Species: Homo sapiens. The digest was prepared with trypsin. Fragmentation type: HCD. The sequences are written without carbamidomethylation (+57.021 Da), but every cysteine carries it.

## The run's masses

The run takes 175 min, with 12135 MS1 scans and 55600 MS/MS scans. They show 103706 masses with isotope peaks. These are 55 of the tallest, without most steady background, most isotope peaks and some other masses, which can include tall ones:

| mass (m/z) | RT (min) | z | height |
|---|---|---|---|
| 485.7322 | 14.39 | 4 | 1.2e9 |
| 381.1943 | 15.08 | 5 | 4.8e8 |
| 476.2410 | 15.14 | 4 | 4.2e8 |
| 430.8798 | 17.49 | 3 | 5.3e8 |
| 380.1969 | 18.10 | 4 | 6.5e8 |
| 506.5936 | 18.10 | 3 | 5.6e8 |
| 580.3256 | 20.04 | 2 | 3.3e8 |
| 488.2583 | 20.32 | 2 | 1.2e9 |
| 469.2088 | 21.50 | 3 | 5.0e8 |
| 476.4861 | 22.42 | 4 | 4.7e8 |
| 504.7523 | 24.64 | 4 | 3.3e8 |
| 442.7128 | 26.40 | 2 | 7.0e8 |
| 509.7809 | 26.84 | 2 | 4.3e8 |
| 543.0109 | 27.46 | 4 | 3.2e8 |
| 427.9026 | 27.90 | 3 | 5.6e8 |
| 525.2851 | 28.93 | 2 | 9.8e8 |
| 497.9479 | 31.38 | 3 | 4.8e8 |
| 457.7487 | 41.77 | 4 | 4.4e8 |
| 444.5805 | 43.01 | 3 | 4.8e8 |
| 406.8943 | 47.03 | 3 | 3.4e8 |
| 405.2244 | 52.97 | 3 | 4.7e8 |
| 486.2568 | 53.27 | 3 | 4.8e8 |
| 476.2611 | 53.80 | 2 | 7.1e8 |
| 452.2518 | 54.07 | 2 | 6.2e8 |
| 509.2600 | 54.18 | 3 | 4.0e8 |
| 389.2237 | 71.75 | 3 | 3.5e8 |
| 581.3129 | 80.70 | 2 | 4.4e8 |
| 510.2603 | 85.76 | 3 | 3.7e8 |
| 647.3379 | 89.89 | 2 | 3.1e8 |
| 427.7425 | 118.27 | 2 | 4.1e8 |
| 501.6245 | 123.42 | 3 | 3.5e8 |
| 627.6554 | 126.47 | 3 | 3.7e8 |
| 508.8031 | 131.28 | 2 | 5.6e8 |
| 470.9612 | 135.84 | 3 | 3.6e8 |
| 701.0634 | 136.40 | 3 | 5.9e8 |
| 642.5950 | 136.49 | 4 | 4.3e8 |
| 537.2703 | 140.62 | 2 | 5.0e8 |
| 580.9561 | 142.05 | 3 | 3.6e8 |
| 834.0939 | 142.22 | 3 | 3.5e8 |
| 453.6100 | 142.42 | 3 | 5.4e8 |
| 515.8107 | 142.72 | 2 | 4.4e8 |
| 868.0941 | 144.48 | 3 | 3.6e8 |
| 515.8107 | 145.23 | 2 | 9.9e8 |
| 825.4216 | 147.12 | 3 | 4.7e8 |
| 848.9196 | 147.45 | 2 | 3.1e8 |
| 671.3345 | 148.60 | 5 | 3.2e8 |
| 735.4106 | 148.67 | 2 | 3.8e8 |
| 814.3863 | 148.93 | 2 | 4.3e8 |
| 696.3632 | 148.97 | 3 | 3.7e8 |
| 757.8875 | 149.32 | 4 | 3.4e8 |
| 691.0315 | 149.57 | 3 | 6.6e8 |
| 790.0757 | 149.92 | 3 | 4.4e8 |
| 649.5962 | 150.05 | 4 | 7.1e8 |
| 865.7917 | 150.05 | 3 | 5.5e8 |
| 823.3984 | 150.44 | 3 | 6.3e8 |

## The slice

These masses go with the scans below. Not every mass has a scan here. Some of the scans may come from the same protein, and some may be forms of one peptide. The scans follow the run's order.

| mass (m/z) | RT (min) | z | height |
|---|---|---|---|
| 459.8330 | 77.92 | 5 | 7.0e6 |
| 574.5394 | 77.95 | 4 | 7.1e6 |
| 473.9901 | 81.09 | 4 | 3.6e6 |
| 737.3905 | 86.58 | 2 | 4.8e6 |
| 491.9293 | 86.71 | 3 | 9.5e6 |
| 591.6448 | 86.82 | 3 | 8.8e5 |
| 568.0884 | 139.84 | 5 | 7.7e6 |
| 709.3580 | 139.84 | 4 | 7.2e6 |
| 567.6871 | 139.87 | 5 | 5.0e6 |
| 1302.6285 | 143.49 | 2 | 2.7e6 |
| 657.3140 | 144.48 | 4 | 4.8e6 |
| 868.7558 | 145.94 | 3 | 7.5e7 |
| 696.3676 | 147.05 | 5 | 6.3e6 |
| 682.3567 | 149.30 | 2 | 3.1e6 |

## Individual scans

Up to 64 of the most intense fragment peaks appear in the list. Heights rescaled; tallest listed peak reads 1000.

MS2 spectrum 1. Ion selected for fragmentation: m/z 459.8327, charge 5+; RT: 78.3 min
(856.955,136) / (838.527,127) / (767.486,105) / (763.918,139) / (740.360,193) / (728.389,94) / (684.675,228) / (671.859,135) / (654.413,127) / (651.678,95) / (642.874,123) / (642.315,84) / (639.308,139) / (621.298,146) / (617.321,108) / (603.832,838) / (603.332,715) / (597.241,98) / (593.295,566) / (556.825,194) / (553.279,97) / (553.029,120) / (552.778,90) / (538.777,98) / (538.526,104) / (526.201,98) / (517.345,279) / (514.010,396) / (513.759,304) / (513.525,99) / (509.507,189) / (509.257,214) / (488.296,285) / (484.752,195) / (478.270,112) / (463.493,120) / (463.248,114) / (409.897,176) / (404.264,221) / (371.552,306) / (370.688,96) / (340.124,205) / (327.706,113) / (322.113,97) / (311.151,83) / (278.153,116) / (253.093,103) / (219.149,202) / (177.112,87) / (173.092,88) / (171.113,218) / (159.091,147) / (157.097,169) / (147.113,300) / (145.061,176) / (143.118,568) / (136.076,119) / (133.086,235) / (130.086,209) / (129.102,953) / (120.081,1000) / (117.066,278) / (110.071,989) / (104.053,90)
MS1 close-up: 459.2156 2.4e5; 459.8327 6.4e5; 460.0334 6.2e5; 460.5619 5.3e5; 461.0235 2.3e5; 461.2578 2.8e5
Interpretation: SGVSDHWALDDHHALHLTRK
Estimated probability: 0.99
Source protein: Methylcrotonoyl-CoA carboxylase beta chain, mitochondrial (MCCC2, Q9HCC0)
Fragment annotation: 110.071 imm. H; 129.102 y1-H2O; 371.552 y9+++; 147.113 y1; 488.296 y8++; 517.345 y4; 117.066 a2; 684.675 y17+++; 404.264 y3; 130.086 y1-NH3; 340.124 int. SDH; 556.825 y9++; 145.061 b2; 409.897 y10+++; 159.091 imm. W; 763.918 y13++; 856.955 y14++; 671.859 y11++; 654.413 y5; 838.527 y7; 327.706 y5++; 617.321 y15+++; 767.486 y6; 526.201 int. SDHW; 322.113 int. SDH-H2O; 728.389 y12++

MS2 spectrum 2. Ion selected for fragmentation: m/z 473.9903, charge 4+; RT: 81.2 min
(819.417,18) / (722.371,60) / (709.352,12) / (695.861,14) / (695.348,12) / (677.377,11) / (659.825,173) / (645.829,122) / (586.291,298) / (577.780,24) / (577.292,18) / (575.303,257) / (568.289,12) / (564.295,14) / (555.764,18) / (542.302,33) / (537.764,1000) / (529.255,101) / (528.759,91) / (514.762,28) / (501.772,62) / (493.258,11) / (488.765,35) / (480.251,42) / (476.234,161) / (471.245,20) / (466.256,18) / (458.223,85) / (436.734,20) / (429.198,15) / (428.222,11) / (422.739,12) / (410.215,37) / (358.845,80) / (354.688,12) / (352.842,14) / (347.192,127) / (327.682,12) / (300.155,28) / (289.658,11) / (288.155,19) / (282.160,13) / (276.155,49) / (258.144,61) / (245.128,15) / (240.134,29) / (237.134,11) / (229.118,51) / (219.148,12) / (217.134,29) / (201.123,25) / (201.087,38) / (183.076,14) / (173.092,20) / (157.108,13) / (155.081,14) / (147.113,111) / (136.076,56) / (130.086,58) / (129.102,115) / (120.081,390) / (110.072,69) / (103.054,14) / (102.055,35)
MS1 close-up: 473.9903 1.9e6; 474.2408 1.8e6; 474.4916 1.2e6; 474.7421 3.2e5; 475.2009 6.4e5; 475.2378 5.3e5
Interpretation: RFHGRAFSDPFVEAEK
Estimated probability: 0.99
Source protein: Heat shock 70 kDa protein 4 (HSPA4, P34932)
Fragment annotation: 537.764 b9++; 120.081 imm. F; 586.291 b10++; 575.303 y5; 659.825 b11++; 476.234 y4; 347.192 y3; 129.102 y1-H2O; 147.113 y1; 529.255 b9-NH3++; 528.759 b9-H2O++; 458.223 y4-H2O; 358.845 b9+++; 110.072 imm. H; 258.144 y2-H2O; 722.371 y6; 130.086 y1-NH3; 229.118 int. VE; 276.155 y2; 480.251 b8++; 201.087 int. EA; 410.215 y7++; 102.055 imm. E; 217.134 int. PF-CO; 300.155 int. VEA; 201.123 int. VE-CO; 577.780 b10-NH3++; 173.092 int. EA-CO; 436.734 b7++; 471.245 b8-H2O++; 288.155 y5++; 819.417 y7; 429.198 int. VEAE; 245.128 int. PF; 183.076 int. EA-H2O; 709.352 b12++; 327.682 b5++; 354.688 b6-NH3++; 428.222 b7-NH3++

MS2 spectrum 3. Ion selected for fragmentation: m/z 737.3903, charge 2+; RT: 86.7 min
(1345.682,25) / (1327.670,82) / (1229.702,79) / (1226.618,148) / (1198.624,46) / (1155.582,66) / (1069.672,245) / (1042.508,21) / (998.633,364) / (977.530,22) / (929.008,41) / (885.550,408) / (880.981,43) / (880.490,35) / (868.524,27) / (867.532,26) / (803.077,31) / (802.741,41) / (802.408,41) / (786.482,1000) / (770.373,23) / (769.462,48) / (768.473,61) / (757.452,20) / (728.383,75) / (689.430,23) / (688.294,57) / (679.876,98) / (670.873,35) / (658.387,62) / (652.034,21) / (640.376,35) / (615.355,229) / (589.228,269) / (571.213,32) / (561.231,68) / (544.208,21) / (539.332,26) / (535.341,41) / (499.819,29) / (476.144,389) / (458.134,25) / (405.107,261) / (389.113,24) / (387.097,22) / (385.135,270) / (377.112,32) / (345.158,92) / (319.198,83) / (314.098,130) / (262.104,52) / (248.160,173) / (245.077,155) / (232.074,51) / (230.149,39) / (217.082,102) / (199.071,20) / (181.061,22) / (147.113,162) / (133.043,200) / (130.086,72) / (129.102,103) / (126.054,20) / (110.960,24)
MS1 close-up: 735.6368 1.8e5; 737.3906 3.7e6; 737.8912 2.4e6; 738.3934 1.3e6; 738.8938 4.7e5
Interpretation: DECALVPRTLATK
Estimated probability: 0.99
Source protein: Disks large-associated protein 1 (DLGAP1, O14490)
Fragment annotation: 786.482 y7; 885.550 y8; 476.144 b4; 998.633 y9; 589.228 b5; 405.107 b3; 1069.672 y10; 615.355 y11++; 133.043 imm. C(cam); 248.160 y2; 147.113 y1; 245.077 b2; 1226.618 b11; 129.102 y1-H2O; 217.082 a2; 679.876 y12++; 345.158 int. CAL; 319.198 y3; 1327.670 b12; 1229.702 y11; 728.383 p-H2O++; 130.086 y1-NH3; 561.231 a5; 1155.582 b10; 768.473 y7-H2O; 688.294 b6; 232.074 int. CA; 769.462 y7-NH3; 1198.624 a11; 535.341 y10++; 230.149 y2-H2O; 640.376 int. PRTLAT; 670.873 y12-H2O++; 571.213 b5-H2O; 377.112 a3; 499.819 y9++; 868.524 y8-NH3; 867.532 y8-H2O; 539.332 int. PRTLA; 458.134 b4-H2O; 689.430 y6; 387.097 b3-H2O

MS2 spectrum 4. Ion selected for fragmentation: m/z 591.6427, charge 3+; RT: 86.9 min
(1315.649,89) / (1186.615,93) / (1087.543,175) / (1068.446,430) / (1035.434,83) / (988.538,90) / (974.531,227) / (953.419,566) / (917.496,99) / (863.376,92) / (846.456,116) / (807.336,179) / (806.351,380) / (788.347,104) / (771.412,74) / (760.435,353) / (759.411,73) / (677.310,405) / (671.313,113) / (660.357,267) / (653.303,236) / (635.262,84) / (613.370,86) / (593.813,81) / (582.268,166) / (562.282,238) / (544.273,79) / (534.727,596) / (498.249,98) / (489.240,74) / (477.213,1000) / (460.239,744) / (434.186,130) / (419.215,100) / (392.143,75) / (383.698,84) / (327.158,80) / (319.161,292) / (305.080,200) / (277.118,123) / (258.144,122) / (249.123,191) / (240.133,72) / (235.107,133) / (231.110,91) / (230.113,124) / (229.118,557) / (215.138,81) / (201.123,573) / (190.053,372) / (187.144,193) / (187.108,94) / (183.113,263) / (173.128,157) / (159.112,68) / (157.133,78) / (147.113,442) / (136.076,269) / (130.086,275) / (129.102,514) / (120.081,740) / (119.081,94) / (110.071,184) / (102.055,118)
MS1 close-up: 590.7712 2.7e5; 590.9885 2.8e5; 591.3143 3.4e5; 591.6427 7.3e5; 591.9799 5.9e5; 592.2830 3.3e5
Interpretation: LSSAVEVSSCITTYKK
Estimated probability: 0.90
Source protein: a variant or close relative of Disks large-associated protein 1 (DLGAP1, O14490)
Fragment annotation: 201.123 b2; 129.102 y1-H2O; 147.113 y1; 130.086 y1-NH3; 136.076 imm. Y; 183.113 b2-H2O; 1087.543 y9; 173.128 a2; 102.055 imm. E; 1186.615 y10; 1315.649 y11; 593.813 y10++; 544.273 y9++

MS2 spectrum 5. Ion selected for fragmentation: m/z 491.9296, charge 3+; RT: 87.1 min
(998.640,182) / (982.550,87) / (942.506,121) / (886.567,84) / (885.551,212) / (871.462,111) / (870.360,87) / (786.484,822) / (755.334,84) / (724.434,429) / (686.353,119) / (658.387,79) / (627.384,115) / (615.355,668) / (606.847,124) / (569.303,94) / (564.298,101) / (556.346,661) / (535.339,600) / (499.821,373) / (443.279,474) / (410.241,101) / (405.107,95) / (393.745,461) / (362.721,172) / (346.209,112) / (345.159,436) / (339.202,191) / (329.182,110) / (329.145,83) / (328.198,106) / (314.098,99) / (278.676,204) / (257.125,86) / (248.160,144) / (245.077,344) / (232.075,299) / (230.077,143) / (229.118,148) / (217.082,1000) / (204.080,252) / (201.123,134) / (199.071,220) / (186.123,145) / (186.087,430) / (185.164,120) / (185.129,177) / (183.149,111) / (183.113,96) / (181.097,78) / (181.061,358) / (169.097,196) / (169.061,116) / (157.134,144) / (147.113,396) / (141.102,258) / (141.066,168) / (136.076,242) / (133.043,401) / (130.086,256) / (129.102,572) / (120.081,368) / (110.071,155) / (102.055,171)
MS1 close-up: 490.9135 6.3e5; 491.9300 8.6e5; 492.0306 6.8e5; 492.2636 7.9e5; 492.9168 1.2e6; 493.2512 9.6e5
The same neutral mass as scan 3, at another charge and at about the same time. Recurring here: that scan's y1, y2, y7, y8, y9, y9++, y10++ and y11++.
Interpretation: DECALVPRTLATK
Estimated probability: 0.99
Source protein: Disks large-associated protein 1 (DLGAP1, O14490)
Fragment annotation: 217.082 a2; 786.484 y7; 615.355 y11++; 535.339 y10++; 129.102 y1-H2O; 443.279 y8++; 393.745 y7++; 345.159 int. CAL; 133.043 imm. C(cam); 147.113 y1; 499.821 y9++; 245.077 b2; 130.086 y1-NH3; 885.551 y8; 998.640 y9; 102.055 imm. E; 248.160 y2; 606.847 y11-NH3++; 405.107 b3

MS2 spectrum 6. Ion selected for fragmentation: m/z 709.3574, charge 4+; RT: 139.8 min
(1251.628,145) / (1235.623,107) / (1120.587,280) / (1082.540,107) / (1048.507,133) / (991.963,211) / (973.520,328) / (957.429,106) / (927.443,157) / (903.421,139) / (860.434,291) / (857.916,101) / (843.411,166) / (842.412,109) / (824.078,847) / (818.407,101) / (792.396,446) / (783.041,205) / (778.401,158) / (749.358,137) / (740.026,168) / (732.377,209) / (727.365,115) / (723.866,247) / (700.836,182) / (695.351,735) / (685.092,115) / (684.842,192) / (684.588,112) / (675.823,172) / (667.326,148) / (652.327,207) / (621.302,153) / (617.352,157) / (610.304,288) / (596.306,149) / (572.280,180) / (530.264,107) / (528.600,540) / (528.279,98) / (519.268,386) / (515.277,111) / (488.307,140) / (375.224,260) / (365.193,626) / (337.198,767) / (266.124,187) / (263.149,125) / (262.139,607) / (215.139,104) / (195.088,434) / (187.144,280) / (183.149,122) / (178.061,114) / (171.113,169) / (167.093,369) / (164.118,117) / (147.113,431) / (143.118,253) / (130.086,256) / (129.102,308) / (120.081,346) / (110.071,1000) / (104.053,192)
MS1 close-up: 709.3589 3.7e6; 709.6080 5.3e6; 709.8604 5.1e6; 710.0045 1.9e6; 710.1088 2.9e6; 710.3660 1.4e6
Interpretation: VAGHPLAQNERCLHMFLQDEIIDK
Estimated probability: 0.99
Source protein: Sorting nexin-3 (SNX3, O60493)
Fragment annotation: 110.071 imm. H; 824.078 y20+++; 337.198 a4; 365.193 b4; 262.139 y2; 528.600 b14+++; 792.396 b14++; 195.088 int. GH; 147.113 y1; 167.093 int. GH-CO; 120.081 imm. F; 973.520 y8; 129.102 y1-H2O; 860.434 y7; 1120.587 y9; 375.224 y3; 130.086 y1-NH3; 143.118 a2; 723.866 b13++; 732.377 y6; 783.041 b20+++; 104.053 imm. M; 684.842 y23++++ isotope; 266.124 int. AGH; 572.280 b15+++; 171.113 b2; 740.026 b19+++; 843.411 y7-NH3; 617.352 y5; 621.302 b16+++; 667.326 b12++; 1251.628 y10; 488.307 y4; 685.092 y23++++ 2nd isotope; 684.588 y23++++; 1235.623 y20++; 857.916 b15++

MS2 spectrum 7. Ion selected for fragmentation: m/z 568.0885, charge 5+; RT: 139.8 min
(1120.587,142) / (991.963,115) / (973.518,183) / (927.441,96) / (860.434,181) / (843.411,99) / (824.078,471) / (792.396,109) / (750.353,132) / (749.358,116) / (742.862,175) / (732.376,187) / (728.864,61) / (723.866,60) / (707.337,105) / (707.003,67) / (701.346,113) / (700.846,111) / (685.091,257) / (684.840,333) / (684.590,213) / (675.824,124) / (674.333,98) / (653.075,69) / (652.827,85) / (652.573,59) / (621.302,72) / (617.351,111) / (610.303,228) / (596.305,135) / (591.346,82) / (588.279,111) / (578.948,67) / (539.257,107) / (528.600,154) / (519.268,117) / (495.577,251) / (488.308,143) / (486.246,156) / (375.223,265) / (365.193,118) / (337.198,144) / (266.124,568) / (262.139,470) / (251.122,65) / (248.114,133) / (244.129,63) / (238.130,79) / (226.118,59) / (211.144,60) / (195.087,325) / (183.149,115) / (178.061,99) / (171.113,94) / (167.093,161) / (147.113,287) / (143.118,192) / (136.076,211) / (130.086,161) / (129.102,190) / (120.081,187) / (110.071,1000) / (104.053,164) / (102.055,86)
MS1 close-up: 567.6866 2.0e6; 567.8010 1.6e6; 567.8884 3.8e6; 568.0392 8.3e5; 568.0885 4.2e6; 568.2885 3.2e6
Interpretation: VAGHPLAQNERCLHMFLQDEIIDK with an M+2 precursor
Estimated probability: 0.99
Source protein: Sorting nexin-3 (SNX3, O60493)
Fragment annotation: 110.071 imm. H; 266.124 int. AGH; 824.078 y20+++; 262.139 y2; 195.087 int. GH; 147.113 y1; 375.223 y3; 143.118 a2; 129.102 y1-H2O; 732.376 y6; 120.081 imm. F; 973.518 y8; 860.434 y7; 104.053 imm. M; 130.086 y1-NH3; 167.093 int. GH-CO; 528.600 b14+++; 337.198 a4; 488.308 y4; 1120.587 y9; 365.193 b4; 183.149 int. PL-CO; 617.351 y5; 792.396 b14++; 843.411 y7-NH3; 171.113 b2; 102.055 imm. E; 621.302 b16+++; 244.129 y2-H2O; 211.144 int. PL; 723.866 b13++

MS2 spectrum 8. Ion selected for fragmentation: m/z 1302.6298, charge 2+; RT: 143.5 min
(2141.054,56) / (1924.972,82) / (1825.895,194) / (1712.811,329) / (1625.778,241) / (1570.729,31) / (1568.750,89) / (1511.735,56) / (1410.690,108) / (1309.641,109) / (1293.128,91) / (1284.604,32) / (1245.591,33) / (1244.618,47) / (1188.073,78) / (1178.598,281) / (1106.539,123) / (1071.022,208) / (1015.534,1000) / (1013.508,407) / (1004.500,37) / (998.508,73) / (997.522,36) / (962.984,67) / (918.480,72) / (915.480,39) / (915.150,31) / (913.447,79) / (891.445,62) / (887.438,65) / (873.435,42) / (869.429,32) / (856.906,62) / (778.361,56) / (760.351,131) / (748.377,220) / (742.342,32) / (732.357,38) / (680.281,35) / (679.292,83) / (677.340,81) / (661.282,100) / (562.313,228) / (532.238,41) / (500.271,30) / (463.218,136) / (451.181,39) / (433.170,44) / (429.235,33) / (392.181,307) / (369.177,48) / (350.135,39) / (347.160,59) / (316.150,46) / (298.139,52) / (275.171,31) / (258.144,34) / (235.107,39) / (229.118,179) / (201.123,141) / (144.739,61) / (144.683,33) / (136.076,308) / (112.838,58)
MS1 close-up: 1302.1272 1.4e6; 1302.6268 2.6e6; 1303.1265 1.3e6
Interpretation: DLYANTVLSGGSTM[Oxidation]YPGIADRMQK
Estimated probability: 0.90
Source protein: Beta-actin-like protein 2 (ACTBL2, Q562R1)
Fragment annotation: 1015.534 y9; 136.076 imm. Y; 392.181 b3; 1178.598 y10; 562.313 y4; 748.377 y6; 229.118 b2; 201.123 a2; 463.218 b4; 760.351 b7-NH3; 661.282 b6-NH3; 677.340 y5; 998.508 y9-NH3; 918.480 y8; 873.435 b8-NH3; 235.107 int. YA; 997.522 y9-H2O; 258.144 y2-NH3; 275.171 y2; 1570.729 y14

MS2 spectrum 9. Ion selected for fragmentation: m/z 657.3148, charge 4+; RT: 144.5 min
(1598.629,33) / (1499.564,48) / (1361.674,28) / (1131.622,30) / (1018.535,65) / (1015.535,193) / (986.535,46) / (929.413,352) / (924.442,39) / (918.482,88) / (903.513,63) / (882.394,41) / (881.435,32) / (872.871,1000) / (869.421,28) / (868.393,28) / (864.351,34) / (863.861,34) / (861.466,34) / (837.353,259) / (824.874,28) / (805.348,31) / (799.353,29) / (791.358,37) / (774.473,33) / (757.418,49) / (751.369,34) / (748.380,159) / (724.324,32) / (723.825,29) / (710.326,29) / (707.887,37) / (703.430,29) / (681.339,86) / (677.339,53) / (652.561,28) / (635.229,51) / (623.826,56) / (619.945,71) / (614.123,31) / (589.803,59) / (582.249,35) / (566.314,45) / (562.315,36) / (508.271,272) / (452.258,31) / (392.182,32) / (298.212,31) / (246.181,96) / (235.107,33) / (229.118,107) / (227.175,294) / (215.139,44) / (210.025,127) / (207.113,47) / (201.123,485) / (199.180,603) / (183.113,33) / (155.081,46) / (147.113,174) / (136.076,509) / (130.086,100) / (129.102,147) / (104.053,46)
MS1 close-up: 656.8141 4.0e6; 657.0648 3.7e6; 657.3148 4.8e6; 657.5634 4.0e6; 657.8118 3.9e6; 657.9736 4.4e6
Interpretation: no peptide assigned

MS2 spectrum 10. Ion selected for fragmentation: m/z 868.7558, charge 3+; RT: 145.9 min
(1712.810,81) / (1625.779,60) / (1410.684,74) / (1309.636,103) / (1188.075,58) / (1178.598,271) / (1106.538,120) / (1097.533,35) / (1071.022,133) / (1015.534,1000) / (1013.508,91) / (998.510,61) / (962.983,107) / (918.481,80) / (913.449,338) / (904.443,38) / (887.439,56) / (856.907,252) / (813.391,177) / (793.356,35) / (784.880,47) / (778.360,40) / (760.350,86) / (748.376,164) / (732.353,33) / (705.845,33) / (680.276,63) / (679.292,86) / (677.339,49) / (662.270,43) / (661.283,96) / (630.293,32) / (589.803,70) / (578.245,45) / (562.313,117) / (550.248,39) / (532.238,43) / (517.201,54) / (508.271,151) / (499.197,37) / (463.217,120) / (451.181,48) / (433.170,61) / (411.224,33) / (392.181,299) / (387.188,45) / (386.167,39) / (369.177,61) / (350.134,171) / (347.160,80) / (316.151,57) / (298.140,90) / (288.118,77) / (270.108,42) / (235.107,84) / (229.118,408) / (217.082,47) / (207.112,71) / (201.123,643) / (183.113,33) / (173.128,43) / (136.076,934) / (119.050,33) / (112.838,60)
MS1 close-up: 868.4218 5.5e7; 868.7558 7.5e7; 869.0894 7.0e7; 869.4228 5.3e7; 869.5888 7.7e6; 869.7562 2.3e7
The same neutral mass as scan 8, in a different charge state, but 2 min later. Recurring here: scan 8's b3, b4, y4, y5, y6, y8, y9 and y10.
Interpretation: DLYANTVLSGGSTM[Oxidation]YPGIADRMQK
Estimated probability: 0.90
Source protein: Beta-actin-like protein 2 (ACTBL2, Q562R1)
Fragment annotation: 1015.534 y9; 136.076 imm. Y; 201.123 a2; 229.118 b2; 392.181 b3; 1178.598 y10; 748.376 y6; 508.271 y9++; 463.217 b4; 562.313 y4; 661.283 b6-NH3; 760.350 b7-NH3; 235.107 int. YA; 918.481 y8; 207.112 int. YA-CO; 589.803 y10++; 998.510 y9-NH3; 677.339 y5

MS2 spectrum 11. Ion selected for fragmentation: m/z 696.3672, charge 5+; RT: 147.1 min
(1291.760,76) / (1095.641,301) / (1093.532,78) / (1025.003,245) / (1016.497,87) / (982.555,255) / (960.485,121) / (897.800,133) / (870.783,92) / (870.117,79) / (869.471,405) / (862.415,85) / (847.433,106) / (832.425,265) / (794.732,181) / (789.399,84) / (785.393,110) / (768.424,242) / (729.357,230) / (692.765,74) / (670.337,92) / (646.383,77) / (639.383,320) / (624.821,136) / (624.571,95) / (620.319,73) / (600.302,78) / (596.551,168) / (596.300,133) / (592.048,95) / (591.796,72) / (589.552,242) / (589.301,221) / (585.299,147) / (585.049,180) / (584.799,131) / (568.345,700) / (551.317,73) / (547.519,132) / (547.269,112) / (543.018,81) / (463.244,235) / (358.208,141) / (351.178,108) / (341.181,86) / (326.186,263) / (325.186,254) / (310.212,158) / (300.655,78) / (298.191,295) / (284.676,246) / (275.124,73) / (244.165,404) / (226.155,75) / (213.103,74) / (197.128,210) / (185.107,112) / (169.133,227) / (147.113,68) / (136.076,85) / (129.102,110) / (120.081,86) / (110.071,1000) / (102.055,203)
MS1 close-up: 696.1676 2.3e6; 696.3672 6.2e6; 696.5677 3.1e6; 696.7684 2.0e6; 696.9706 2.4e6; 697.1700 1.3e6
Interpretation: IWYHTFYNELRVAPDEHPILLTEAPLNPK with an M+1 precursor
Estimated probability: 0.90
Source protein: Beta-actin-like protein 2 (ACTBL2, Q562R1)
Fragment annotation: 110.071 imm. H; 568.345 y5; 869.471 y8; 244.165 y2; 639.383 y6; 1095.641 y10; 832.425 b20+++; 982.555 y9; 325.186 int. PLN; 284.676 y5++; 768.424 y7; 102.055 imm. E; 794.732 b19+++; 358.208 y3; 129.102 y1-H2O; 351.178 b5++; 847.433 b13++; 341.181 y3-NH3; 120.081 imm. F; 136.076 imm. Y; 870.117 b21+++; 226.155 y2-H2O; 692.765 p-NH3^5; 551.317 y5-NH3; 147.113 y1

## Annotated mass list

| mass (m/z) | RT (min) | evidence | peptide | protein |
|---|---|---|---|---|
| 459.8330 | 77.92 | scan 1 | SGVSDHWALDDHHALHLTRK | MCCC2 |
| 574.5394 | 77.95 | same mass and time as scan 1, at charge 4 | SGVSDHWALDDHHALHLTRK | MCCC2 |
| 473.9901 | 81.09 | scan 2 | RFHGRAFSDPFVEAEK | HSPA4 |
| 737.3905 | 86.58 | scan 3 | DECALVPRTLATK | DLGAP1 |
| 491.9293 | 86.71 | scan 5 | DECALVPRTLATK | DLGAP1 |
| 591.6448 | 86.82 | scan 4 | LSSAVEVSSCITTYKK | a variant or close relative of DLGAP1 |
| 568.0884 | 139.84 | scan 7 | VAGHPLAQNERCLHMFLQDEIIDK with an M+2 precursor | SNX3 |
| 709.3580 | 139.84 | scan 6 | VAGHPLAQNERCLHMFLQDEIIDK | SNX3 |
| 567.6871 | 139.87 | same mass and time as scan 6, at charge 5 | VAGHPLAQNERCLHMFLQDEIIDK | SNX3 |
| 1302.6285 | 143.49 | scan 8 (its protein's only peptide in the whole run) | DLYANTVLSGGSTM[Oxidation]YPGIADRMQK | ACTBL2 (rests on one peptide) |
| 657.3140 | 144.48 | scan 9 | no label | - |
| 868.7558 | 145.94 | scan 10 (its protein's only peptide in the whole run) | DLYANTVLSGGSTM[Oxidation]YPGIADRMQK | ACTBL2 (rests on one peptide) |
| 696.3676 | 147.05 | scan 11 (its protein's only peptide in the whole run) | IWYHTFYNELRVAPDEHPILLTEAPLNPK with an M+1 precursor | ACTBL2 (rests on one peptide) |
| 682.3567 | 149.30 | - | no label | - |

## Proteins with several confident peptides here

- Scans 3, 4 and 5: 2 peptides of Disks large-associated protein 1 (DLGAP1, O14490) or of its close relatives.
- Scans 8, 10 and 11: 2 peptides of Beta-actin-like protein 2 (ACTBL2, Q562R1). These scans cover residues 86-114 and 293-316 of its 376 residues.